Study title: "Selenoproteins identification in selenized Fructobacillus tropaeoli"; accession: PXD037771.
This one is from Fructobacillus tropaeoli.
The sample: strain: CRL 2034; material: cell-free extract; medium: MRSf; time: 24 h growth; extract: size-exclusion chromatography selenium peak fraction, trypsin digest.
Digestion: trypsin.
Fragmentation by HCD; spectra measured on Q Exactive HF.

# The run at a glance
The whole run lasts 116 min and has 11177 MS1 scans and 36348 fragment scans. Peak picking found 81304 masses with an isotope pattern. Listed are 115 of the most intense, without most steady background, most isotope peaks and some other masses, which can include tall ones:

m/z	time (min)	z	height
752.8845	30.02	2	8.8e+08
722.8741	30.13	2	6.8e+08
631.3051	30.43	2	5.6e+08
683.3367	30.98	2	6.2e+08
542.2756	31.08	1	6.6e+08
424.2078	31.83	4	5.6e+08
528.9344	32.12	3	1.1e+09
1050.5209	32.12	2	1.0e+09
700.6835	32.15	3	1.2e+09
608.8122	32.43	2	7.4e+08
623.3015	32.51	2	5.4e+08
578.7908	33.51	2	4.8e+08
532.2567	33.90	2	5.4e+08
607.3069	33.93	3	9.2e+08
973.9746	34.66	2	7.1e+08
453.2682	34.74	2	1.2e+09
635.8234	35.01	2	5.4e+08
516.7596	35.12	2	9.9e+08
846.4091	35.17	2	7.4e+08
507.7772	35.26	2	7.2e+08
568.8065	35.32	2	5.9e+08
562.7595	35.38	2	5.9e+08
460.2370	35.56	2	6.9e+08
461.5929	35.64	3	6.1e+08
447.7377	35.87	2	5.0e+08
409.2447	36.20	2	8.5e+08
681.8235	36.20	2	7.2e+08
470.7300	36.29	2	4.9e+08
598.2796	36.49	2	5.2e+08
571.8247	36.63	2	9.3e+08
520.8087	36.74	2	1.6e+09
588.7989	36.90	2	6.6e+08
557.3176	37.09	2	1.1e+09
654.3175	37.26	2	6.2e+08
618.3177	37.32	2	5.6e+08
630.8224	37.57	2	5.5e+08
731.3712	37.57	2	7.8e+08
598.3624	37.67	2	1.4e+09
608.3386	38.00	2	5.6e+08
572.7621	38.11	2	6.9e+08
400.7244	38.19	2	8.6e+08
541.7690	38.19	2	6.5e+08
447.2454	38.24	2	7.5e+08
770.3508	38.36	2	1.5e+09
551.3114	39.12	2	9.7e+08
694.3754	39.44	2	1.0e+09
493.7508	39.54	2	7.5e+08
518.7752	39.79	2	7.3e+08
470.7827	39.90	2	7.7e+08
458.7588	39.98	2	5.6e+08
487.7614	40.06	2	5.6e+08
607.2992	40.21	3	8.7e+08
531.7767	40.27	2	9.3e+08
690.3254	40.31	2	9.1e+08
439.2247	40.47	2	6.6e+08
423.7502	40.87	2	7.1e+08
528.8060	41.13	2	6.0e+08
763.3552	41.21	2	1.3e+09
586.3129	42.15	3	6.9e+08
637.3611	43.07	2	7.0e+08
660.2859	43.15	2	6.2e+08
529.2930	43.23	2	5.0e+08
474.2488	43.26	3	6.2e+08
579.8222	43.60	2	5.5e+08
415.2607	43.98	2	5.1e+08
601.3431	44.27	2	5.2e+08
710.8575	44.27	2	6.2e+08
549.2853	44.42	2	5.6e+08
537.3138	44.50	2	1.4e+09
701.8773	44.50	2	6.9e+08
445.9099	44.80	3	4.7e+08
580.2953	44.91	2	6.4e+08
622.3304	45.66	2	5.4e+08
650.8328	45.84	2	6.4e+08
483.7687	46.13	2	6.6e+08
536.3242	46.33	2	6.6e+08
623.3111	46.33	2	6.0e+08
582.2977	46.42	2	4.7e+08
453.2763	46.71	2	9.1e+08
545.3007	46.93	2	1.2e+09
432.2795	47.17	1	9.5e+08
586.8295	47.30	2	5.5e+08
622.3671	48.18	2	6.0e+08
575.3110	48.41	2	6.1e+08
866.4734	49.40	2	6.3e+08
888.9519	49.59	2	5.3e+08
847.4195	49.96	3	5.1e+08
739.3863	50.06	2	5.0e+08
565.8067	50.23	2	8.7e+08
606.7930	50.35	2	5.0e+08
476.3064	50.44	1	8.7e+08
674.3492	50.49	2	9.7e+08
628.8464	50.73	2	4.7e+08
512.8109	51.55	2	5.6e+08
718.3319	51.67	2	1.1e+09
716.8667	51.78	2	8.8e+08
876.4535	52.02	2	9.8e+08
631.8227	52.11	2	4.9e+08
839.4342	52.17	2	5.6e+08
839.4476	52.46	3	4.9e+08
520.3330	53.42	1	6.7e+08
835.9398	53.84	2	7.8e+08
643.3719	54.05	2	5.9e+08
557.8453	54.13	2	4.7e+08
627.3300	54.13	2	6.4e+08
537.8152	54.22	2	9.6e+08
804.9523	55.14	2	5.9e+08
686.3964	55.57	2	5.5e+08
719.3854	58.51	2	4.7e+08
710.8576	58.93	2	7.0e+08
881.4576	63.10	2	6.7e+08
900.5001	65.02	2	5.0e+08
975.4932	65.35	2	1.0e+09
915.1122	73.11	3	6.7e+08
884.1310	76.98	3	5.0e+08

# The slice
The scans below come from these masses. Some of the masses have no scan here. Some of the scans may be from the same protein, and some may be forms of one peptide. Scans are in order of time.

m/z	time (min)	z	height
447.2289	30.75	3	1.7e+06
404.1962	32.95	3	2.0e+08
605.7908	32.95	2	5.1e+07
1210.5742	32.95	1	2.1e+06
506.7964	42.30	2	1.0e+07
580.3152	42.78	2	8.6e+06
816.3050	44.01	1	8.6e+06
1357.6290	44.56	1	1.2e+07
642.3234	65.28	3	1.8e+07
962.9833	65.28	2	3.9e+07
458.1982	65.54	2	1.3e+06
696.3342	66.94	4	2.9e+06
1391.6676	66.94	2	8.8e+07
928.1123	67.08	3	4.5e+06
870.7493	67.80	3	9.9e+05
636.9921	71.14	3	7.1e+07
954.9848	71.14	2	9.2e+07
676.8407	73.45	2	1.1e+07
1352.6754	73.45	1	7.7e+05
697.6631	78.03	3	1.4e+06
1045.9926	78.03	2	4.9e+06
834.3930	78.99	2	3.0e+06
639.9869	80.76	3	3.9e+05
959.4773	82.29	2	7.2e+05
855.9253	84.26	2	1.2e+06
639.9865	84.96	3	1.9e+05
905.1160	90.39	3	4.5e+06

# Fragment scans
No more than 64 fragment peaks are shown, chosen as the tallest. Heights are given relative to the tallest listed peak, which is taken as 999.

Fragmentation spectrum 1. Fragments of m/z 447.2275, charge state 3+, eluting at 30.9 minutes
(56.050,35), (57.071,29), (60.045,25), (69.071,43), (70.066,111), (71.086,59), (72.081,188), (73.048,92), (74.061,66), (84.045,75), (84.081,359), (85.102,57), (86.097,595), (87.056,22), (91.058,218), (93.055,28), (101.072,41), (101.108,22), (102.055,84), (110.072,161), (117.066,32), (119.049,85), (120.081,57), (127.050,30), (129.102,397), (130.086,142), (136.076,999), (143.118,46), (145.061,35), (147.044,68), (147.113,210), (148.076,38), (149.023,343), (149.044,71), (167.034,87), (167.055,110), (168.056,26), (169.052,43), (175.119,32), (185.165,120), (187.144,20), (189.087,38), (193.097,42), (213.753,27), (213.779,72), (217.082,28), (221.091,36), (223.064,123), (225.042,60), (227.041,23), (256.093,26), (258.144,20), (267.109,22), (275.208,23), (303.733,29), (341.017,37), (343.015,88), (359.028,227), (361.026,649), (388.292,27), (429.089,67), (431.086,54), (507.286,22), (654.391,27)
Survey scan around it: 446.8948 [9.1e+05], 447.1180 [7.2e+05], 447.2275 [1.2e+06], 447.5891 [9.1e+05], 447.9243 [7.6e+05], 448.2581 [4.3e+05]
Best hit: YGSETFHELKK with an M+1 precursor, 30%; else other, 70%
Source protein: Enolase (eno, A0A3F3HFR4), if the peptide is right
Peak labels:
- immonium Y, 136.076
- immonium L/I, 86.097
- y1-H2O, 129.102
- immonium K-NH3, 84.081
- y1, 147.113
- immonium H, 110.072
- y1-NH3, 130.086
- immonium E, 102.055
- immonium E-H2O, 84.045
- y1 2+, 74.061
- immonium F, 120.081
- a2, 193.097
- b2, 221.091
- y3, 388.292
- y5, 654.391
- immonium S, 60.045
- y2, 275.208
- immonium K, 101.108

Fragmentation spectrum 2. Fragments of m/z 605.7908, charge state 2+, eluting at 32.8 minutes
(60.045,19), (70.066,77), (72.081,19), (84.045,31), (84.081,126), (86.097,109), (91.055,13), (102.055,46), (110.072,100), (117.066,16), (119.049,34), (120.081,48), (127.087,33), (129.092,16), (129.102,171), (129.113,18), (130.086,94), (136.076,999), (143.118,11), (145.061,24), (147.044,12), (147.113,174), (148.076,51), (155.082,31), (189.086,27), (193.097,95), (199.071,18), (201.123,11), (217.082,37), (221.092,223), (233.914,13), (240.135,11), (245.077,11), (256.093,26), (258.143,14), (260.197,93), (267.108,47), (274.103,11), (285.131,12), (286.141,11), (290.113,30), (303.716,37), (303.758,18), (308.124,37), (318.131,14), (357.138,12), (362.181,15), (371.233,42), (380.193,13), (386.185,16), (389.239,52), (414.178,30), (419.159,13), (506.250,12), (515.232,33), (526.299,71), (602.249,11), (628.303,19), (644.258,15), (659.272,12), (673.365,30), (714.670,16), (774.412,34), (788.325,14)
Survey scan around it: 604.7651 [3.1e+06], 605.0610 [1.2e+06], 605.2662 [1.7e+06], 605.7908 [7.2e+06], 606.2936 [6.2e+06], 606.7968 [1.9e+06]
Best hit: YGSETFHELK, 99%
Source protein: Enolase (eno, A0A3F3HFR4)
Peak labels:
- immonium Y, 136.076
- b2, 221.092
- y1, 147.113
- y1-H2O, 129.102
- immonium K-NH3, 84.081
- immonium L/I, 86.097
- immonium H, 110.072
- a2, 193.097
- y1-NH3, 130.086
- y2, 260.197
- y4, 526.299
- y3, 389.239
- immonium F, 120.081
- internal HE, 267.108
- immonium E, 102.055
- y3-H2O, 371.233
- internal SE, 217.082
- b3, 308.124
- y6, 774.412
- immonium E-H2O, 84.045
- internal FHE, 414.178
- b3-H2O, 290.113
- y5, 673.365
- internal SE-CO, 189.086
- internal GSE-H2O, 256.093
- internal GS, 145.061
- immonium S, 60.045
- internal SE-H2O, 199.071
- internal TFH, 386.185
- internal GS-CO, 117.066
- internal HEL-H2O, 362.181
- internal SET, 318.131
- b4-H2O, 419.159
- internal HEL, 380.193
- internal GSE, 274.103

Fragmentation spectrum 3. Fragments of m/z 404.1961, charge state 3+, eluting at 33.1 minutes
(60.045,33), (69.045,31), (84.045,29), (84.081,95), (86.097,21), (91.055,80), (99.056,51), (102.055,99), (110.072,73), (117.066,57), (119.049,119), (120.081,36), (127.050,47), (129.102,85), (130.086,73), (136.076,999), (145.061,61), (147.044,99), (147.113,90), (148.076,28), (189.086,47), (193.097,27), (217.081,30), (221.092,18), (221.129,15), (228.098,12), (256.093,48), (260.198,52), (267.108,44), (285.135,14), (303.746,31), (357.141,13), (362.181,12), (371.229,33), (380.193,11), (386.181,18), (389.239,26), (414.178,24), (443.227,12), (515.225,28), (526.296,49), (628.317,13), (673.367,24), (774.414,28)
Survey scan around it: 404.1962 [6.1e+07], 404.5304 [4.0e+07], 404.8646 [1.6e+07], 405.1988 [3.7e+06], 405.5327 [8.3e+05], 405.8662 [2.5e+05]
Same neutral mass as scan 2, at another charge and at about the same time. Shared peaks include scan 2's b2, y1, y2, y3, y4, y5 and y6.
Best hit: YGSETFHELK, 99%
Source protein: Enolase (eno, A0A3F3HFR4)
Peak labels:
- immonium Y, 136.076
- immonium E, 102.055
- immonium K-NH3, 84.081
- y1, 147.113
- y1-H2O, 129.102
- y1-NH3, 130.086
- immonium H, 110.072
- internal GS, 145.061
- internal GS-CO, 117.066
- y2, 260.198
- y4, 526.296
- internal GS-H2O, 127.050
- internal SE-CO, 189.086
- internal HE, 267.108
- immonium F, 120.081
- immonium S, 60.045
- y3-H2O, 371.229
- internal SE, 217.081
- immonium E-H2O, 84.045
- internal ETFH, 515.225
- y6, 774.414
- a2, 193.097
- y3, 389.239
- y5, 673.367
- internal FHE, 414.178
- immonium L/I, 86.097
- b2, 221.092
- internal TFH, 386.181
- internal FH, 285.135
- y7-H2O 2+, 443.227
- internal HEL-H2O, 362.181
- internal HEL, 380.193

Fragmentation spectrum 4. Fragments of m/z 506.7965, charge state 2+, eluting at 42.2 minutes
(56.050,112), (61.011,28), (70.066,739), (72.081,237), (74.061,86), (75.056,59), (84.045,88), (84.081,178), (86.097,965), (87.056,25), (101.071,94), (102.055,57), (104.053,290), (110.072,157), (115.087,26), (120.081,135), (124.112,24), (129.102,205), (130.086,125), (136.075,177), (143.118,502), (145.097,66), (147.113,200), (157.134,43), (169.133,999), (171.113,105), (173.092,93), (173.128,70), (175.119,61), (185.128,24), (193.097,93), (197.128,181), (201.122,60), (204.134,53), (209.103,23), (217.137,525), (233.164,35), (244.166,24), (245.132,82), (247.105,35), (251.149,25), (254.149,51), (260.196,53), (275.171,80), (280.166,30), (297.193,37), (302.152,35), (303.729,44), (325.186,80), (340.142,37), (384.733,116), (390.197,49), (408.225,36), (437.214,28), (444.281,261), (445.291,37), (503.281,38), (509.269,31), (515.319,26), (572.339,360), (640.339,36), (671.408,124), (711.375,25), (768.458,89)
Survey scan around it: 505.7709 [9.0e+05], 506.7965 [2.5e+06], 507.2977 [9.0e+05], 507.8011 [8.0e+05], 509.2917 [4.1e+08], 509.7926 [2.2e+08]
Best hit: IMPVGAPSIK, 99%
Source protein: Enolase (eno, A0A3F3HFR4)
Peak labels:
- internal PV-CO, 169.133
- immonium L/I, 86.097
- immonium P, 70.066
- a2, 217.137
- y6, 572.339
- immonium M, 104.053
- y4, 444.281
- immonium V, 72.081
- y1-H2O, 129.102
- y1, 147.113
- internal PV, 197.128
- immonium K-NH3, 84.081
- y1-NH3, 130.086
- y7, 671.408
- y8 2+, 384.733
- y8, 768.458
- b2, 245.132
- internal PVGA, 325.186
- internal SI-CO, 173.128
- internal SI, 201.122
- y2, 260.196
- internal PVG, 254.149
- internal PVGAPS, 509.269
- y5, 515.319

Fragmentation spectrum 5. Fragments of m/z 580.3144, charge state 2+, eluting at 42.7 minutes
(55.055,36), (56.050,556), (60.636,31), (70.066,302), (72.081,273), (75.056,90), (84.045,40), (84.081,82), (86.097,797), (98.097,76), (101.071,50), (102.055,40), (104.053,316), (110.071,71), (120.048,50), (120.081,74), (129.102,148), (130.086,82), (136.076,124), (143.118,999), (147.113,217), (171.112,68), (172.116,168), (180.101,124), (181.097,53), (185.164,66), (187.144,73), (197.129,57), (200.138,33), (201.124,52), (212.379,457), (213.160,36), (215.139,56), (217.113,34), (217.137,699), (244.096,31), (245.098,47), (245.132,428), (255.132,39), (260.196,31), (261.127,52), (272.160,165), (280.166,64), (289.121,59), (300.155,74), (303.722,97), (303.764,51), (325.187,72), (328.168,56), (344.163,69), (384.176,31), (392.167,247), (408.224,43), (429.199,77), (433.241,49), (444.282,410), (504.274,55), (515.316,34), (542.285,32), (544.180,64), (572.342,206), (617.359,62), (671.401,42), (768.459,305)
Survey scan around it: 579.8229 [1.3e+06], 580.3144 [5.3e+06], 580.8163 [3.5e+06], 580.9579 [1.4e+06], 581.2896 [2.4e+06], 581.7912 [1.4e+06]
Relative to scan 4, the neutral mass is about 147.04 Da heavier. Shared peaks include that scan's y1, y2, y4, y5, y6, y7 and y8. Shifted by that mass: that scan's b2 to 392.167 (b3 here).
Best hit: MIM[Oxidation]PVGAPSIK, 90%; else M[Oxidation]IMPVGAPSIK, 5%
Localization is not certain.
Source protein: Enolase (eno, A0A3F3HFR4)
Peak labels under the best match:
- immonium L/I, 86.097
- a2, 217.137
- b2, 245.132
- y4, 444.282
- immonium M, 104.053
- y8, 768.459
- immonium P, 70.066
- immonium V, 72.081
- b3, 392.167
- y1, 147.113
- y6, 572.342
- y1-H2O, 129.102
- immonium K-NH3, 84.081
- y1-NH3, 130.086
- internal PVGA, 325.187
- internal M[Oxidation]PV, 344.163
- internal PV, 197.129
- b3-CH4SO, 328.168
- internal SI, 201.124
- internal IM[Oxidation], 261.127
- y7, 671.401
- y5, 515.316
- y2, 260.196

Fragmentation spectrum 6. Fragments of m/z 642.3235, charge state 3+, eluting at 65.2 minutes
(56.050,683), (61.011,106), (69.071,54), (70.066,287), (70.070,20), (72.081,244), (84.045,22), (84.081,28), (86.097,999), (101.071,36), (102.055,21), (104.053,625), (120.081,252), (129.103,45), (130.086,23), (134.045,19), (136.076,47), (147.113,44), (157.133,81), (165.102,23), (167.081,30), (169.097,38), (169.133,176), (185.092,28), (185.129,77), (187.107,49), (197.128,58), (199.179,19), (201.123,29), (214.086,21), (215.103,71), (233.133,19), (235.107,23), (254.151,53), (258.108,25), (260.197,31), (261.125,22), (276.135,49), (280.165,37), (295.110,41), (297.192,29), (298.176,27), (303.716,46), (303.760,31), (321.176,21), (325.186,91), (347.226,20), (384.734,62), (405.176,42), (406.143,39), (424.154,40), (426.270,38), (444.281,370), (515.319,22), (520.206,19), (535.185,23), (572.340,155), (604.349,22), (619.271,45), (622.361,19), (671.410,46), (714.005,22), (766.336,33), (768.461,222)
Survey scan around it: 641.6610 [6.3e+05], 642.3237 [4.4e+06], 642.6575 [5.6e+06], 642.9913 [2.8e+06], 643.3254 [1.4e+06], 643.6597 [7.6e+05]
Against scan 5, the neutral mass is about 765.33 Da heavier. Recurring here: scan 5's y1, y2, y4, y5, y6, y7 and y8.
Best hit: VDFQEFM[Oxidation]IMPVGAPSIK, 55%; else VDFQEFMIM[Oxidation]PVGAPSIK, 45%
Localization is not certain.
Source protein: Enolase (eno, A0A3F3HFR4)
Peak labels under the best match:
- immonium L/I, 86.097
- immonium M, 104.053
- y4, 444.281
- immonium P, 70.066
- immonium F, 120.081
- immonium V, 72.081
- y8, 768.461
- internal PV-CO, 169.133
- y6, 572.340
- internal PVGA, 325.186
- b2, 215.103
- y8 2+, 384.734
- internal PV, 197.128
- internal PVG, 254.151
- a2, 187.107
- internal FQ, 276.135
- y7, 671.410
- y1-H2O, 129.103
- b5, 619.271
- y1, 147.113
- internal FQE, 405.176
- internal FM[Oxidation], 295.110
- internal EFM[Oxidation], 424.154
- internal EFM[Oxidation]-H2O, 406.143
- y4-H2O, 426.270
- internal AP, 169.097
- internal PSI-H2O, 280.165
- immonium Q, 101.071
- b6, 766.336
- y2, 260.197
- internal PS-H2O, 167.081
- internal SI, 201.123
- immonium K-NH3, 84.081
- internal PS, 185.092
- internal PSI, 298.176
- internal QE, 258.108
- y1-NH3, 130.086
- immonium E-H2O, 84.045
- internal M[Oxidation]I, 261.125
- y5, 515.319
- immonium E, 102.055
- y3, 347.226
- internal M[Oxidation]I-CO, 233.133
- internal DFQE, 520.206

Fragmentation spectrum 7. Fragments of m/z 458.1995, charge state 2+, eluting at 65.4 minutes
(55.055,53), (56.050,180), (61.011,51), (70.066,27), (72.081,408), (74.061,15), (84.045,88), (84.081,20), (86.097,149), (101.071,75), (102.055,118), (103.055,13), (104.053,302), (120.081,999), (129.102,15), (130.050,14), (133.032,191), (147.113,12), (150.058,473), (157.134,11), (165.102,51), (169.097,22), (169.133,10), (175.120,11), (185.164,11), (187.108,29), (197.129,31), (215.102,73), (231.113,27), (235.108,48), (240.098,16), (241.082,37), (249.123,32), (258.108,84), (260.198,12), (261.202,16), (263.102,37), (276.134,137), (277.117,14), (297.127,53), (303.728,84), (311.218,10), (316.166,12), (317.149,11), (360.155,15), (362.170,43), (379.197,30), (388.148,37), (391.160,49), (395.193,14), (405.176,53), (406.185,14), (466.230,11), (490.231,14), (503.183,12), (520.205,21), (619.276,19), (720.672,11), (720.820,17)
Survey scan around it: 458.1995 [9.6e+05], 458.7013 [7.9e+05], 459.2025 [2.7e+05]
Best hit: VDFQEFM, 90%
Source protein: Enolase (eno, A0A3F3HFR4)
Peak labels:
- immonium F, 120.081
- y1, 150.058
- immonium V, 72.081
- immonium M, 104.053
- internal FQ, 276.134
- immonium E, 102.055
- immonium E-H2O, 84.045
- internal QE, 258.108
- immonium Q, 101.071
- b2, 215.102
- y2, 297.127
- internal FQE, 405.176
- internal DFQ, 391.160
- internal DF-CO, 235.108
- b3, 362.170
- internal DF, 263.102
- internal EF-CO, 249.123
- a2, 187.108
- internal DFQE, 520.205
- b5, 619.276
- internal QE-H2O, 240.098
- b4, 490.231
- internal EF, 277.117

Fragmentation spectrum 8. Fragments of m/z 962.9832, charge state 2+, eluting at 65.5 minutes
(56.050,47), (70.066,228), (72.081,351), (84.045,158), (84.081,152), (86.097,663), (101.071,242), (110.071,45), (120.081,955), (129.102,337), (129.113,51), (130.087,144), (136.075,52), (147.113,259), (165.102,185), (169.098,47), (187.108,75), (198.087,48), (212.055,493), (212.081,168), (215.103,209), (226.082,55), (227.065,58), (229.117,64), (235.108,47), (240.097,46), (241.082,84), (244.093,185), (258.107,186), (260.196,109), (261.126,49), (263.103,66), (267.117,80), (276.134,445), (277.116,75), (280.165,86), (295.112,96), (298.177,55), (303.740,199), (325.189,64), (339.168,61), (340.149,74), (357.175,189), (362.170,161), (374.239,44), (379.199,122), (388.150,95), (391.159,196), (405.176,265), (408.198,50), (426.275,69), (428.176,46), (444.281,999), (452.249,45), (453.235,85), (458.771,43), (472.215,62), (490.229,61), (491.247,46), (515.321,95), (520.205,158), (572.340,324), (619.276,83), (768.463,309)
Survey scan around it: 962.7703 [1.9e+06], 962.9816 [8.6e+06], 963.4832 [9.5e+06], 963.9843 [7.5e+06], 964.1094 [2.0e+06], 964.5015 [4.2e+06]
Relative to scan 5, this peptide measures about 765.34 Da heavier. The peaks in common include that scan's y1, y2, y4, y5, y6 and y8.
Best hit: VDFQEFM[Oxidation]IMPVGAPSIK, 70%; else VDFQEFMIM[Oxidation]PVGAPSIK, 25%
Localization is not certain.
Source protein: Enolase (eno, A0A3F3HFR4)
Peak labels under the best match:
- y4, 444.281
- immonium F, 120.081
- immonium L/I, 86.097
- internal FQ, 276.134
- immonium V, 72.081
- y1-H2O, 129.102
- y6, 572.340
- y8, 768.463
- internal FQE, 405.176
- y1, 147.113
- immonium Q, 101.071
- immonium P, 70.066
- b2, 215.103
- internal DFQ, 391.159
- internal QE, 258.107
- b3, 362.170
- immonium E-H2O, 84.045
- internal DFQE, 520.205
- immonium K-NH3, 84.081
- y1-NH3, 130.087
- y2, 260.196
- internal FM[Oxidation], 295.112
- y5, 515.321
- internal PSI-H2O, 280.165
- b5, 619.276
- internal FM[Oxidation]-CO, 267.117
- a2, 187.108
- internal EF, 277.116
- y4-H2O, 426.275
- internal DF, 263.103
- internal PVGA, 325.189
- b4-H2O, 472.215
- b4, 490.229
- internal PSI, 298.177
- internal FM[Oxidation]I, 408.198
- internal M[Oxidation]I, 261.126
- internal DF-CO, 235.108
- internal AP, 169.098
- internal QE-H2O, 240.097

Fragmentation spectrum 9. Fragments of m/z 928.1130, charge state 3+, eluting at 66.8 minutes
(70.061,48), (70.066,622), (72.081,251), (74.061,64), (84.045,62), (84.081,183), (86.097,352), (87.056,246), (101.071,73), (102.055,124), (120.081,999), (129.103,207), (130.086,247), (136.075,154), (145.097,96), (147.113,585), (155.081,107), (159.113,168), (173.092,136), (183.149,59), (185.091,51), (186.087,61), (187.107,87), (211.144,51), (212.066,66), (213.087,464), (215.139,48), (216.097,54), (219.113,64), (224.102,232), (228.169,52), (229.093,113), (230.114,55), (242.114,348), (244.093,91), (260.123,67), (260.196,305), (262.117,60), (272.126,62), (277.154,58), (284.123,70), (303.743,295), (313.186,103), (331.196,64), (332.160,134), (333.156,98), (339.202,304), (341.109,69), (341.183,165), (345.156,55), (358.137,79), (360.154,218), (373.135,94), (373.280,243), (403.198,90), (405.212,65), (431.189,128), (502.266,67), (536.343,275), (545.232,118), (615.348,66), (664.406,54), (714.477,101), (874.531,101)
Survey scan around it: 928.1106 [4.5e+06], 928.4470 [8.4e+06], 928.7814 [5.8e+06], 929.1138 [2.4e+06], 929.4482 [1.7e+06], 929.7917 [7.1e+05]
Best hit: ATSVGDEGGFAPDFANNEEPLQYLIK, 90%
Source protein: Enolase (eno, A0A3F3HFR4)
Peak labels:
- immonium F, 120.081
- immonium P, 70.066
- y1, 147.113
- internal PD, 213.087
- immonium L/I, 86.097
- b3-H2O, 242.114
- y2, 260.196
- internal PLQ, 339.202
- y4, 536.343
- immonium V, 72.081
- y1-NH3, 130.086
- immonium N, 87.056
- y3, 373.280
- internal PDF, 360.154
- y1-H2O, 129.103
- immonium K-NH3, 84.081
- internal SV-CO, 159.113
- b4-H2O, 341.183
- immonium Y, 136.075
- b2, 173.092
- internal FAPD, 431.189
- immonium E, 102.055
- internal PDFAN, 545.232
- internal NN, 229.093
- b2-H2O, 155.081
- y7, 874.531
- internal FAN, 333.156
- a2, 145.097
- internal NEE, 373.135
- internal NE, 244.093
- internal SV, 187.107
- internal NNE, 358.137
- immonium Q, 101.071
- internal APD, 284.123
- internal PLQY, 502.266
- b3, 260.123
- internal PLQYL, 615.348
- internal LQY, 405.212
- y1 2+, 74.061
- internal FA, 219.113
- immonium E-H2O, 84.045
- internal AN, 186.087
- internal GGF, 262.117
- internal PL-CO, 183.149
- internal YL, 277.154
- y5, 664.406
- internal NE-CO, 216.097
- internal PD-CO, 185.091
- internal PL, 211.144

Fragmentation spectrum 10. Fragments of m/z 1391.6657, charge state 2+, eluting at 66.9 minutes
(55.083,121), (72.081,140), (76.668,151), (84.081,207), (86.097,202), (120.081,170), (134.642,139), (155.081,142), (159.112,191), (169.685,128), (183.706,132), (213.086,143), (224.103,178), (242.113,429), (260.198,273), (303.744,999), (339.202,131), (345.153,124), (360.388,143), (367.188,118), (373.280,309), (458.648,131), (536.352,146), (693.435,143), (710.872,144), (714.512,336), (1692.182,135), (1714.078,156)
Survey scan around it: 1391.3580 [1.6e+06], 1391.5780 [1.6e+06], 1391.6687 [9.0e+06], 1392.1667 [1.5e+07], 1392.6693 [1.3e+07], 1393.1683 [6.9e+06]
Same neutral mass as scan 9, at another charge and at about the same time. The peaks in common include scan 9's y2, y3 and y4.
Best hit: ATSVGDEGGFAPDFANNEEPLQYLIK, 60%; else other, 40%
Source protein: Enolase (eno, A0A3F3HFR4), if the peptide is right
Peak labels:
- b3-H2O, 242.113
- y3, 373.280
- y2, 260.198
- immonium K-NH3, 84.081
- immonium L/I, 86.097
- immonium F, 120.081
- y4, 536.352
- b2-H2O, 155.081
- immonium V, 72.081
- internal PLQ, 339.202

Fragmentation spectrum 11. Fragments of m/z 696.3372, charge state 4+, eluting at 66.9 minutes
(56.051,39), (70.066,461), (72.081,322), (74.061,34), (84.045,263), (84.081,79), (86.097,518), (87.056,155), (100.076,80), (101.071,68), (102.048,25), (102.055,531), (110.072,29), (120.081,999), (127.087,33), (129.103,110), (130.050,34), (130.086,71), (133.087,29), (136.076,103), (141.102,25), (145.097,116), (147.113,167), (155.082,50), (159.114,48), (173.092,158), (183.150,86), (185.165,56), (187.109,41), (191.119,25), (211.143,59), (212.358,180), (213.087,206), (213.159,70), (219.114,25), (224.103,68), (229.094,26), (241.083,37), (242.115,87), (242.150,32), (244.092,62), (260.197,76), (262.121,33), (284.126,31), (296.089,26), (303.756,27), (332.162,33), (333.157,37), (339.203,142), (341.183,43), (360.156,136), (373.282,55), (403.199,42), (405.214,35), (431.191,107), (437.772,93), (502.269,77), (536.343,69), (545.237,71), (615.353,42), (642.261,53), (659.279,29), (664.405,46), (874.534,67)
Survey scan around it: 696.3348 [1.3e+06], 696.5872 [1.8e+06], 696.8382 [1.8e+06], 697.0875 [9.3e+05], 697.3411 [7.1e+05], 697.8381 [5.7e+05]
The same neutral mass as scan 9, at another charge and at about the same time. Shared peaks include scan 9's b2, y1, y1 2+, y2, y3, y4, y5 and y7.
Best hit: ATSVGDEGGFAPDFANNEEPLQYLIK, 90%
Source protein: Enolase (eno, A0A3F3HFR4)
Peak labels:
- immonium F, 120.081
- immonium E, 102.055
- immonium L/I, 86.097
- immonium P, 70.066
- immonium V, 72.081
- immonium E-H2O, 84.045
- internal PD, 213.087
- y1, 147.113
- b2, 173.092
- immonium N, 87.056
- internal PLQ, 339.203
- internal PDF, 360.156
- a2, 145.097
- y1-H2O, 129.103
- internal FAPD, 431.191
- immonium Y, 136.076
- y7 2+, 437.772
- b3-H2O, 242.115
- internal PL-CO, 183.150
- immonium K-NH3, 84.081
- internal PLQY, 502.269
- y2, 260.197
- y1-NH3, 130.086
- internal PDFAN, 545.237
- y4, 536.343
- immonium Q, 101.071
- y7, 874.534
- internal NE, 244.092
- internal PL, 211.143
- y3, 373.282
- b2-H2O, 155.082
- internal SV-CO, 159.114
- y5, 664.405
- b4-H2O, 341.183
- internal PLQYL, 615.353
- internal SV, 187.109
- internal FAN, 333.157
- internal LQY, 405.214
- y1 2+, 74.061
- internal GGF, 262.121
- internal LQ, 242.150
- internal APD, 284.126
- internal PDFANN, 659.279
- internal NN, 229.094
- internal FA-CO, 191.119
- internal FA, 219.114

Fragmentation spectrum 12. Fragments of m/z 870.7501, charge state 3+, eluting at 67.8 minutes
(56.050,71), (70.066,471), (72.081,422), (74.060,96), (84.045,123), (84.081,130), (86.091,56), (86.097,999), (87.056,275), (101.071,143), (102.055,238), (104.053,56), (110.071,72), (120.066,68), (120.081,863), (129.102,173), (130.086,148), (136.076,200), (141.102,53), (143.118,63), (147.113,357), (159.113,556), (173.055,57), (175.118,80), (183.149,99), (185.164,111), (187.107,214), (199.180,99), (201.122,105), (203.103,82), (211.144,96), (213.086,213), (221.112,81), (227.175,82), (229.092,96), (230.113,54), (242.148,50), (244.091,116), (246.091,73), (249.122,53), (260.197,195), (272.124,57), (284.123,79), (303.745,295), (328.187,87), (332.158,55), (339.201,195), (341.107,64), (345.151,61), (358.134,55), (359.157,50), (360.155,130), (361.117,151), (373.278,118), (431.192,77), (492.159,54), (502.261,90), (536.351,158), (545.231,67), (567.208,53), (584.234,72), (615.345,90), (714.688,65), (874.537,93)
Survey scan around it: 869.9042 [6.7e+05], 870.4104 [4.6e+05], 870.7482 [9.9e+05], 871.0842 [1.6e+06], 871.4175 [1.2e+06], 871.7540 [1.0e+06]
Compared with scan 9, this peptide measures about 172.09 Da lighter. Shared peaks include scan 9's y1, y1 2+, y2, y3, y4 and y7.
Best hit: SVGDEGGFAPDFANNEEPLQYLIK, 85%; else other, 15%
Source protein: Enolase (eno, A0A3F3HFR4)
Peak labels:
- immonium L/I, 86.097
- immonium F, 120.081
- a2, 159.113
- immonium P, 70.066
- immonium V, 72.081
- y1, 147.113
- immonium N, 87.056
- immonium E, 102.055
- b2, 187.107
- internal PD, 213.086
- immonium Y, 136.076
- internal PLQ, 339.201
- y2, 260.197
- y1-H2O, 129.102
- y4, 536.351
- y1-NH3, 130.086
- immonium Q, 101.071
- immonium K-NH3, 84.081
- internal PDF, 360.155
- immonium E-H2O, 84.045
- y3, 373.278
- internal NE, 244.091
- internal LI-CO, 199.180
- internal PL-CO, 183.149
- internal NN, 229.092
- internal PL, 211.144
- y1 2+, 74.060
- y7, 874.537
- internal PLQYL, 615.345
- internal LI, 227.175
- internal APD, 284.123
- internal FAPD, 431.192
- b7-H2O, 584.234
- b6, 545.231
- internal VGD, 272.124
- internal GD, 173.055
- internal NNE, 358.134
- b4, 359.157
- internal LQ, 242.148

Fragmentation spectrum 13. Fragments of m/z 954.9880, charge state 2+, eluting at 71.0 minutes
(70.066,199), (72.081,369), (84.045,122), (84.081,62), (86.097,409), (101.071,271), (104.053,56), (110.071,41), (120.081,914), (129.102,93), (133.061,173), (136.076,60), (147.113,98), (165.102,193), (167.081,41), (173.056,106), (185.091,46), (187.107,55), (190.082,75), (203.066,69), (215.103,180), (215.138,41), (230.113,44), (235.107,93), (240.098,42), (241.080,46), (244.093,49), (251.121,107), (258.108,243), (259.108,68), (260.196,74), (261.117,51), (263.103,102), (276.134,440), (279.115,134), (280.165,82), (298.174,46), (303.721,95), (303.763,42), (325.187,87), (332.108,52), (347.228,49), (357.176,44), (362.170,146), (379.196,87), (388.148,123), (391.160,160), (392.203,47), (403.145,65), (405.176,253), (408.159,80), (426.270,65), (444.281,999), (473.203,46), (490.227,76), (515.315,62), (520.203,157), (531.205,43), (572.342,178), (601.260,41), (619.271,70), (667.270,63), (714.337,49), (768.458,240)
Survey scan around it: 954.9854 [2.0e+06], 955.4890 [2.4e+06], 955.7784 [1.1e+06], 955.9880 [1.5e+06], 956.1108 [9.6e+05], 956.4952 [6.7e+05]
Against scan 4, the neutral mass is about 896.38 Da heavier. Shared peaks include that scan's y1, y2, y4, y5, y6 and y8.
Best hit: VDFQEFMIMPVGAPSIK, 99%
Source protein: Enolase (eno, A0A3F3HFR4)
Peak labels:
- y4, 444.281
- immonium F, 120.081
- internal FQ, 276.134
- immonium L/I, 86.097
- immonium V, 72.081
- immonium Q, 101.071
- internal FQE, 405.176
- internal QE, 258.108
- y8, 768.458
- immonium P, 70.066
- b2, 215.103
- y6, 572.342
- internal DFQ, 391.160
- internal DFQE, 520.203
- b3, 362.170
- internal FM, 279.115
- immonium E-H2O, 84.045
- internal FM-CO, 251.121
- internal DF, 263.103
- y1, 147.113
- internal DF-CO, 235.107
- y1-H2O, 129.102
- internal PVGA, 325.187
- internal PSI-H2O, 280.165
- internal EFM, 408.159
- b4, 490.227
- y2, 260.196
- b5, 619.271
- y4-H2O, 426.270
- immonium K-NH3, 84.081
- y5, 515.315
- immonium M, 104.053
- a2, 187.107
- y3, 347.228
- internal PSI, 298.174
- b4-NH3, 473.203
- internal PS, 185.091
- internal QE-CO, 230.113
- internal QE-H2O, 240.098
- b5-H2O, 601.260
- internal PS-H2O, 167.081

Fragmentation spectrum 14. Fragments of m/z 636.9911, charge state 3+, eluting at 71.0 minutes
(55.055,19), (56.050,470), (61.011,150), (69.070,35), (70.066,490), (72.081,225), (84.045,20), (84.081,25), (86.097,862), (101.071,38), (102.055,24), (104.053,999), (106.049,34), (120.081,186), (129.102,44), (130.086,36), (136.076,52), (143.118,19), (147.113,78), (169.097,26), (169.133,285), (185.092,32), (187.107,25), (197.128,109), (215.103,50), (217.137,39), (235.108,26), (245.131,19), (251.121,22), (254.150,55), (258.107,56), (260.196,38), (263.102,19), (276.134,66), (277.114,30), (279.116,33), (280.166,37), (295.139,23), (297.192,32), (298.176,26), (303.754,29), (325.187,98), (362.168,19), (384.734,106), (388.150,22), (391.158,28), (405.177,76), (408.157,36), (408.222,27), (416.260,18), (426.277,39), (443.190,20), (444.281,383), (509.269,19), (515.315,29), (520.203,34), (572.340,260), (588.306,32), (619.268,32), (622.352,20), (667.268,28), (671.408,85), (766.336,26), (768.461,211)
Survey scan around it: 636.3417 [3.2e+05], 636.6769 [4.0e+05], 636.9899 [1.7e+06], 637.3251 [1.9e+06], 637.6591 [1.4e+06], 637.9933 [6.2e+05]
The same neutral mass as scan 13, at another charge and at about the same time. Recurring here: scan 13's b3, b5, y1, y2, y4, y5, y6 and y8.
Best hit: VDFQEFMIMPVGAPSIK, 99%
Source protein: Enolase (eno, A0A3F3HFR4)
Peak labels:
- immonium M, 104.053
- immonium L/I, 86.097
- immonium P, 70.066
- y4, 444.281
- internal PV-CO, 169.133
- y6, 572.340
- immonium V, 72.081
- y8, 768.461
- immonium F, 120.081
- internal PV, 197.128
- y8 2+, 384.734
- internal PVGA, 325.187
- y7, 671.408
- y1, 147.113
- internal FQE, 405.177
- internal FQ, 276.134
- internal QE, 258.107
- internal PVG, 254.150
- b2, 215.103
- y1-H2O, 129.102
- internal MI-CO, 217.137
- y2, 260.196
- immonium Q, 101.071
- internal PSI-H2O, 280.166
- internal EFM, 408.157
- y1-NH3, 130.086
- internal DFQE, 520.203
- internal FM, 279.116
- b5, 619.268
- internal PS, 185.092
- y5, 515.315
- internal DFQ, 391.158
- internal AP, 169.097
- internal PSI, 298.176
- internal DF-CO, 235.108
- b6, 766.336
- immonium K-NH3, 84.081
- a2, 187.107
- immonium E, 102.055
- internal FM-CO, 251.121
- immonium E-H2O, 84.045
- internal DF, 263.102
- b3, 362.168
- internal MI, 245.131
- internal PVGAPS, 509.269

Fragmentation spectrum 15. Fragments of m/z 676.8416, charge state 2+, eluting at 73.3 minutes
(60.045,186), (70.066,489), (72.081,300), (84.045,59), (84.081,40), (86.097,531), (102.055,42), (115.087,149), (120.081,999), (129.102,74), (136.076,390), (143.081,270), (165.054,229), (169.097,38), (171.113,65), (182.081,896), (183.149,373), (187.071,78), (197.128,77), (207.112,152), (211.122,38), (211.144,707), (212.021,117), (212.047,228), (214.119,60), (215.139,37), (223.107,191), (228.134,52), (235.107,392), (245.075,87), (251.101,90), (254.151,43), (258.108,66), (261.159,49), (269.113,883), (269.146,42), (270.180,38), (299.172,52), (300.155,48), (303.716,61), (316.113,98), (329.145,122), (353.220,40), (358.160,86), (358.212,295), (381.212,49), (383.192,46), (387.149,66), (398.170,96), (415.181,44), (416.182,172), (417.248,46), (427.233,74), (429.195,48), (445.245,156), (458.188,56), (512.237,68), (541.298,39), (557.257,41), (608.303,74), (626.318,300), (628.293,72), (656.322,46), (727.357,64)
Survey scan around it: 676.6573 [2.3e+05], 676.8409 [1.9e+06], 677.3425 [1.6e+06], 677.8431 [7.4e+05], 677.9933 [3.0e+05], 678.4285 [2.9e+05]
Best hit: AAADELGVPLFSY, 99%
Source protein: Enolase (eno, A0A3F3HFR4)
Peak labels:
- immonium F, 120.081
- y1, 182.081
- y2, 269.113
- internal PL, 211.144
- immonium L/I, 86.097
- immonium P, 70.066
- internal FS, 235.107
- immonium Y, 136.076
- internal PL-CO, 183.149
- immonium V, 72.081
- y5, 626.318
- internal PLF, 358.212
- b2, 143.081
- immonium S, 60.045
- y3, 416.182
- internal PLFS, 445.245
- internal FS-CO, 207.112
- a2, 115.087
- b4, 329.145
- internal ADE, 316.113
- y3-H2O, 398.170
- y2-H2O, 251.101
- internal DE, 245.075
- internal DEL, 358.160
- internal AD, 187.071
- internal VP, 197.128
- y5-H2O, 608.303
- b7, 628.293
- internal AAD, 258.108
- internal AADE, 387.149
- internal LG, 171.113
- b8, 727.357
- b3, 214.119
- immonium E-H2O, 84.045
- b5, 458.188
- internal LF, 261.159
- internal ELG, 300.155
- internal ADEL, 429.195
- internal DELG, 415.181
- internal GVP, 254.151
- immonium E, 102.055
- internal LGV, 270.180

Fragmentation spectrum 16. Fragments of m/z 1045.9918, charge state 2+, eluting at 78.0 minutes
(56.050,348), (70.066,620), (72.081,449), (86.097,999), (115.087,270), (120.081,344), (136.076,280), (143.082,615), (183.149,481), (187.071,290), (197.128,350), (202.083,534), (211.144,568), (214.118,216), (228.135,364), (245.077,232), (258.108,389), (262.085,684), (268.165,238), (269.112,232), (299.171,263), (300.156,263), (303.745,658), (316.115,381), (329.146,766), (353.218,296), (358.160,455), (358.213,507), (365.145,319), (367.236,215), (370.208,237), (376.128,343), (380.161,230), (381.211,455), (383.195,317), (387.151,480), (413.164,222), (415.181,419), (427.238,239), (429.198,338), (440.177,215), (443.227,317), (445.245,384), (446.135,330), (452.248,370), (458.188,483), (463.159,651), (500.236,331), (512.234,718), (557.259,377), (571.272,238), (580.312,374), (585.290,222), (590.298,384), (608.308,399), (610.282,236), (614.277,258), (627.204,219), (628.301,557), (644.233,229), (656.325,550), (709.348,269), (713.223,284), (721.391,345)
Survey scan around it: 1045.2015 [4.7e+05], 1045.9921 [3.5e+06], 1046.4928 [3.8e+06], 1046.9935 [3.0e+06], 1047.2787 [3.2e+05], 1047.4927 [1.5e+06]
Compared with scan 15, this peptide measures about 738.30 Da heavier. Recurring here: that scan's b2, b3, b4, b5, b7 and y2.
Best hit: AAADELGVPLFSYIGGM[Oxidation]NSY, 90%
Source protein: Enolase (eno, A0A3F3HFR4)
Peak labels:
- immonium L/I, 86.097
- b4, 329.146
- internal GGM[Oxidation], 262.085
- immonium P, 70.066
- b2, 143.082
- b7, 628.301
- internal PLF, 358.213
- b5, 458.188
- internal AADE, 387.151
- internal DEL, 358.160
- immonium V, 72.081
- internal DELG, 415.181
- internal PLFSY, 608.308
- internal AAD, 258.108
- internal PLFS, 445.245
- internal ADE, 316.115
- internal IGG, 228.135
- internal PLFSYI, 721.391
- immonium F, 120.081
- internal GGM[Oxidation]N, 376.128
- internal ADEL, 429.198
- y3-H2O, 365.145
- immonium Y, 136.076
- a2, 115.087
- b8-H2O, 709.348
- internal ELG, 300.156
- b6, 571.272
- b7-H2O, 610.282
- y2, 269.112
- y6, 644.233
- y6-NH3, 627.204
- b3, 214.118
- internal LGVP, 367.236
- b5-H2O, 440.177

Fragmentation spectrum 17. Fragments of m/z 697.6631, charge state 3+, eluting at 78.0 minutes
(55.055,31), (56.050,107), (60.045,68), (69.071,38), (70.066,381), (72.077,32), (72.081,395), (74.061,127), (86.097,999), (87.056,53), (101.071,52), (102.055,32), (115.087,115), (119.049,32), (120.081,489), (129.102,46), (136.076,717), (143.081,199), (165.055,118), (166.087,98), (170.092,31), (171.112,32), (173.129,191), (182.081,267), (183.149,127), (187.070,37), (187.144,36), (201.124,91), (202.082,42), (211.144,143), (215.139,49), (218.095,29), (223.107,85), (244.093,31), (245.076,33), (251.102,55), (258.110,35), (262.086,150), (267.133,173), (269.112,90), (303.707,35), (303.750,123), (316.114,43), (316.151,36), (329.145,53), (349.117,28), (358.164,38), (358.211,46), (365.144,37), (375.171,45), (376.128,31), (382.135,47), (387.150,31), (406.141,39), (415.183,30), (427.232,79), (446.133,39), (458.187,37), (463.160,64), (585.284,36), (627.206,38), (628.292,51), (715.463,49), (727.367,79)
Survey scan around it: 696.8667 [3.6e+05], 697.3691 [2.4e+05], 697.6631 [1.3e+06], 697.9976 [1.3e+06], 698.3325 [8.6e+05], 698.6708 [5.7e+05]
The same neutral mass as scan 16, at another charge and at about the same time. The peaks in common include scan 16's b2, b4, b5, b7 and y2.
Best hit: AAADELGVPLFSYIGGM[Oxidation]NSY, 65%; else other, 35%
Source protein: Enolase (eno, A0A3F3HFR4), if the peptide is right
Peak labels:
- immonium L/I, 86.097
- immonium Y, 136.076
- immonium F, 120.081
- immonium V, 72.081
- immonium P, 70.066
- y1, 182.081
- b2, 143.081
- internal M[Oxidation]N, 262.086
- internal PL, 211.144
- internal PL-CO, 183.149
- a2, 115.087
- y2, 269.112
- b8, 727.367
- immonium S, 60.045
- y2-H2O, 251.102
- b4, 329.145
- immonium N, 87.056
- b7, 628.292
- internal PLF, 358.211
- internal IGGM[Oxidation], 375.171
- internal ADE, 316.114
- internal NS, 202.082
- internal GM[Oxidation]NS, 406.141
- y6-NH3, 627.206
- b5, 458.187
- y3-H2O, 365.144
- internal AD, 187.070
- internal AAD, 258.110
- internal DE, 245.076
- immonium E, 102.055
- internal LG, 171.112
- internal AADE, 387.150
- internal GGM[Oxidation]N, 376.128
- internal DELG, 415.183
- internal M[Oxidation]NS, 349.117

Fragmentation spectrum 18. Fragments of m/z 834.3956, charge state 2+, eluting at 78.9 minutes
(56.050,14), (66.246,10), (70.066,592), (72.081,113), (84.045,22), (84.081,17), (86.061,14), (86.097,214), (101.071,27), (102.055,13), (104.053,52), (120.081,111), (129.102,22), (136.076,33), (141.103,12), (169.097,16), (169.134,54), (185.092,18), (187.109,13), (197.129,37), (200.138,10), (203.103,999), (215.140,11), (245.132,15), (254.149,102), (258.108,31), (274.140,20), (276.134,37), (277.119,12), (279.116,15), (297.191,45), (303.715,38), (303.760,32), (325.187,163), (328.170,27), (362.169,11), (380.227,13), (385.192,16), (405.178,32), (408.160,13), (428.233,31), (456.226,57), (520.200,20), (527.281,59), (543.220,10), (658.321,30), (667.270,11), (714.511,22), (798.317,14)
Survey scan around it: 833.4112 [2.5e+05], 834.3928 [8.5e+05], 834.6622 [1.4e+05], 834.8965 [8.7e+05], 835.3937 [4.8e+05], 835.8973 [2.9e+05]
Against scan 14, the neutral mass is about 241.17 Da lighter. Recurring here: that scan's b3. Moved by the same mass: that scan's y4 to 203.103 (y2 here), y5 to 274.140 (y3 here), y8 to 527.281 (y6 here).
Best hit: VDFQEFMIMPVGAPS, 50%; else other, 50%
Source protein: Enolase (eno, A0A3F3HFR4), if the peptide is right
Peak labels:
- y2, 203.103
- immonium P, 70.066
- immonium L/I, 86.097
- internal PVGA, 325.187
- immonium V, 72.081
- immonium F, 120.081
- internal PVG, 254.149
- y6, 527.281
- internal PV-CO, 169.134
- immonium M, 104.053
- internal FQ, 276.134
- internal PV, 197.129
- internal FQE, 405.178
- internal QE, 258.108
- y7, 658.321
- immonium Q, 101.071
- internal MPV, 328.170
- immonium E-H2O, 84.045
- y3, 274.140
- internal DFQE, 520.200
- y2-H2O, 185.092
- internal AP, 169.097
- internal MPVG, 385.192
- internal FM, 279.116
- internal MI, 245.132
- a2, 187.109
- internal EFM, 408.160
- immonium E, 102.055
- internal EF, 277.119
- internal AP-CO, 141.103
- b3, 362.169

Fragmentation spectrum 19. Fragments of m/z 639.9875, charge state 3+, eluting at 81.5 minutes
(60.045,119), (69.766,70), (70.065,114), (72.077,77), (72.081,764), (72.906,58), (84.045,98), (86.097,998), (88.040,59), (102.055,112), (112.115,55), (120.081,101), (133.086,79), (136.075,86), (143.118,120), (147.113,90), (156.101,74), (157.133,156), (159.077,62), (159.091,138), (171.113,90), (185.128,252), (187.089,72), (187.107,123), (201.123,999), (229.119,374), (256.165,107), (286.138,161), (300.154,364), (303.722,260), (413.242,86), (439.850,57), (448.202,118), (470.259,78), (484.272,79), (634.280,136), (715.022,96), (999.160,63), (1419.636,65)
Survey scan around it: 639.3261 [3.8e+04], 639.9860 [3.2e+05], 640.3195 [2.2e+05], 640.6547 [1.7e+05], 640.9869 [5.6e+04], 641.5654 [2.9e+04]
Best hit: DIAIAVDVASSELWDADK, 90%
Source protein: Enolase (eno, A0A3F3HFR4)
Peak labels:
- a2, 201.123
- immonium L/I, 86.097
- immonium V, 72.081
- b2, 229.119
- b3, 300.154
- internal IA, 185.128
- internal AVD, 286.138
- internal IA-CO, 157.133
- immonium W, 159.091
- y5, 634.280
- internal AV-CO, 143.118
- immonium S, 60.045
- y4, 448.202
- immonium E, 102.055
- internal AIA, 256.165
- immonium E-H2O, 84.045
- y1, 147.113
- internal AV, 171.113
- b4, 413.242
- b5, 484.272
- internal AS, 159.077
- a1, 88.040

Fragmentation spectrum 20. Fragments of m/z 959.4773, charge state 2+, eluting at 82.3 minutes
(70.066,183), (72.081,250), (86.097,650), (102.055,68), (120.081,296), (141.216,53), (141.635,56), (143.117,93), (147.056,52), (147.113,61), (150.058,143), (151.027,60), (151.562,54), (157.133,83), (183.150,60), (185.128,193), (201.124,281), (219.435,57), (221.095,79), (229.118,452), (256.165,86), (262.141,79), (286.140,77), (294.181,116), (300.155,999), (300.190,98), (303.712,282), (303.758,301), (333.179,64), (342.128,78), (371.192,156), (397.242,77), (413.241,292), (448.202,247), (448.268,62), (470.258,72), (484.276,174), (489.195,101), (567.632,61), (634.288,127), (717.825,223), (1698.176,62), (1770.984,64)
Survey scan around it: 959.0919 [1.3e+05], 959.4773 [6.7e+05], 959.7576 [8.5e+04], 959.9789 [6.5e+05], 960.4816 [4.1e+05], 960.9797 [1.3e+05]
The same neutral mass as scan 19, at another charge. The peaks in common include that scan's b2, b3, b4, b5, y1, y4 and y5.
Best hit: DIAIAVDVASSELWDADK, 99%
Source protein: Enolase (eno, A0A3F3HFR4)
Peak labels:
- b3, 300.155
- immonium L/I, 86.097
- b2, 229.118
- b4, 413.241
- a2, 201.124
- immonium V, 72.081
- y4, 448.202
- internal IA, 185.128
- b5, 484.276
- y5, 634.288
- internal AIA, 256.165
- internal IA-CO, 157.133
- y2, 262.141
- internal AVD, 286.140
- immonium E, 102.055
- y3, 333.179
- y1, 147.113

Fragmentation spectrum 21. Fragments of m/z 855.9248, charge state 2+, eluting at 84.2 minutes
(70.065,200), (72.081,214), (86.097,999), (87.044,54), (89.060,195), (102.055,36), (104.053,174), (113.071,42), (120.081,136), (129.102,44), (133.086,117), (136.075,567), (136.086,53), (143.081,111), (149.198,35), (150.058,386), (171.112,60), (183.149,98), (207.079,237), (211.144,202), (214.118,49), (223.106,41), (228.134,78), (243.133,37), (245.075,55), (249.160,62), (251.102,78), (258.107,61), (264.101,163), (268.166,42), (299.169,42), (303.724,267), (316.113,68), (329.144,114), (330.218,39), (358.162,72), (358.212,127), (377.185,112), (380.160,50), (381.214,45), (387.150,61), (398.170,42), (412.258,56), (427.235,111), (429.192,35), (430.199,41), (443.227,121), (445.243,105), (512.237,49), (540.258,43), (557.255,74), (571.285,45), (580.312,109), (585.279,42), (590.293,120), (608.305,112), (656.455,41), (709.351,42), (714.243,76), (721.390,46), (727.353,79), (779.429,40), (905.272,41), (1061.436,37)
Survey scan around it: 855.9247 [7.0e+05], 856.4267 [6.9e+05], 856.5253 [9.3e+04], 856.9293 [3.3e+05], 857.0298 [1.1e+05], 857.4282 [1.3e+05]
Relative to scan 15, the neutral mass is about 358.17 Da heavier. The peaks in common include scan 15's b2, b3 and b4.
Best hit: AAADELGVPLFSYIGGM, 99%
Source protein: Enolase (eno, A0A3F3HFR4)
Peak labels:
- immonium L/I, 86.097
- immonium Y, 136.075
- y1, 150.058
- y2, 207.079
- immonium V, 72.081
- internal PL, 211.144
- immonium P, 70.065
- immonium M, 104.053
- y3, 264.101
- immonium F, 120.081
- internal PLF, 358.212
- b4, 329.144
- internal PLFSY, 608.305
- y4, 377.185
- b2, 143.081
- internal PLFS, 445.243
- internal PL-CO, 183.149
- internal SY, 251.102
- internal IGG, 228.134
- internal DEL, 358.162
- internal ADE, 316.113
- internal AAD, 258.107
- internal AADE, 387.150
- internal LG, 171.112
- internal DE, 245.075
- internal FSY-H2O, 380.160
- b3, 214.118
- internal PLFSYI, 721.390
- internal FSY, 398.170
- b8-H2O, 709.351
- internal SY-CO, 223.106
- internal EL, 243.133
- immonium E, 102.055

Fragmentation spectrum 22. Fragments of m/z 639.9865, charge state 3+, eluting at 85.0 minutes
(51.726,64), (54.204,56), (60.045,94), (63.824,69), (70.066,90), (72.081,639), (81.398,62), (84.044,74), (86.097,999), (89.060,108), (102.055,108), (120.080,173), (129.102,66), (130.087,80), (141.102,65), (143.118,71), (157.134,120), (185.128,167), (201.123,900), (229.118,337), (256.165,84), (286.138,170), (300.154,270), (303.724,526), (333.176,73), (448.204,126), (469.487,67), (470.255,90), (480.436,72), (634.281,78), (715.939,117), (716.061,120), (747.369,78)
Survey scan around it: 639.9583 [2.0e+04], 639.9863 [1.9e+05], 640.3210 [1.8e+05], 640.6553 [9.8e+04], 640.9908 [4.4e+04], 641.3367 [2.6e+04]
Same neutral mass as scan 20, at another charge, but 3 min later. Shared peaks include that scan's b2, b3, y3, y4 and y5.
Best hit: DIAIAVDVASSELWDADK, 90%
Source protein: Enolase (eno, A0A3F3HFR4)
Peak labels:
- immonium L/I, 86.097
- a2, 201.123
- immonium V, 72.081
- b2, 229.118
- b3, 300.154
- internal AVD, 286.138
- internal IA, 185.128
- y4, 448.204
- internal IA-CO, 157.134
- immonium E, 102.055
- immonium S, 60.045
- internal AIA, 256.165
- y1-NH3, 130.087
- y6, 747.369
- y5, 634.281
- immonium E-H2O, 84.044
- y3, 333.176
- y1-H2O, 129.102

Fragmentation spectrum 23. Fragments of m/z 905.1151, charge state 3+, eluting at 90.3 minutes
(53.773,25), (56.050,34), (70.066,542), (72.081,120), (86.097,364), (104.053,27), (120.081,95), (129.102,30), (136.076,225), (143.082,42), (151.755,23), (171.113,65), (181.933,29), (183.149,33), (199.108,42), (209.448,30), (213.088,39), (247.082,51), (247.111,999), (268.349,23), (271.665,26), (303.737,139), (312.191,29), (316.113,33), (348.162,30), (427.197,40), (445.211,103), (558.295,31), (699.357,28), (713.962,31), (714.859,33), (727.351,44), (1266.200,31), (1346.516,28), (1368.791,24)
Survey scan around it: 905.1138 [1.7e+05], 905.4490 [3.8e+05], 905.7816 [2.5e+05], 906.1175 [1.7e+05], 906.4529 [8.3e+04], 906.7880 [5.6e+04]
Best hit: AAADELGVPLFSYIGGMNSYVLPTPM, 60%; else other, 40%
Source protein: Enolase (eno, A0A3F3HFR4), if the peptide is right
Peak labels:
- y2, 247.111
- immonium P, 70.066
- immonium L/I, 86.097
- immonium Y, 136.076
- immonium V, 72.081
- y4, 445.211
- immonium F, 120.081
- internal LG, 171.113
- b2, 143.082
- internal PT, 199.108
- y4-H2O, 427.197
- internal ADE, 316.113
- y5, 558.295
- y3, 348.162
- internal LPT, 312.191
- immonium M, 104.053

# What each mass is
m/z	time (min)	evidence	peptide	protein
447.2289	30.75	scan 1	YGSETFHELKK with an M+1 precursor (only a guess)	eno, if the peptide is right
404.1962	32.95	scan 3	YGSETFHELK	eno
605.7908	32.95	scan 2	YGSETFHELK	eno
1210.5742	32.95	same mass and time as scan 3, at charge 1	YGSETFHELK	eno
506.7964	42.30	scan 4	IMPVGAPSIK	eno
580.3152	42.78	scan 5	MIM[Oxidation]PVGAPSIK (site uncertain)	eno
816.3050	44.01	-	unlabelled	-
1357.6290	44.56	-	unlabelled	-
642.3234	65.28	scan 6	VDFQEFM[Oxidation]IMPVGAPSIK (site uncertain)	eno
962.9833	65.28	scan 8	VDFQEFM[Oxidation]IMPVGAPSIK (site uncertain)	eno
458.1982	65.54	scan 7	VDFQEFM	eno
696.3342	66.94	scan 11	ATSVGDEGGFAPDFANNEEPLQYLIK	eno
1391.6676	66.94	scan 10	ATSVGDEGGFAPDFANNEEPLQYLIK (uncertain)	eno, if the peptide is right
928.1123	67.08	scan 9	ATSVGDEGGFAPDFANNEEPLQYLIK	eno
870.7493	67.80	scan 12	SVGDEGGFAPDFANNEEPLQYLIK	eno
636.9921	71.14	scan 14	VDFQEFMIMPVGAPSIK	eno
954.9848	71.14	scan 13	VDFQEFMIMPVGAPSIK	eno
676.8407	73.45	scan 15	AAADELGVPLFSY	eno
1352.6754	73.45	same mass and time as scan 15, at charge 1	AAADELGVPLFSY	eno
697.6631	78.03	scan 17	AAADELGVPLFSYIGGM[Oxidation]NSY (uncertain)	eno, if the peptide is right
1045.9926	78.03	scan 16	AAADELGVPLFSYIGGM[Oxidation]NSY	eno
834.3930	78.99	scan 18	VDFQEFMIMPVGAPS (uncertain)	eno, if the peptide is right
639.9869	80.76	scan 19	DIAIAVDVASSELWDADK	eno
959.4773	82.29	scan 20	DIAIAVDVASSELWDADK	eno
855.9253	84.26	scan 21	AAADELGVPLFSYIGGM	eno
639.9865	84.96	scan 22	DIAIAVDVASSELWDADK	eno
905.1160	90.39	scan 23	AAADELGVPLFSYIGGMNSYVLPTPM (uncertain)	eno, if the peptide is right

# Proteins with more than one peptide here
- Scans 2, 3, 4, 5, 6, 7, 8, 9, 11, 12, 13, 14, 15, 16, 19, 20, 21 and 22: 11 peptides of Enolase (eno, A0A3F3HFR4). These scans cover residues 122-141, 161-177, 182-191, 200-225 and 237-254 of its 441 residues. Scans 1, 10, 17, 18 and 23 may belong here too.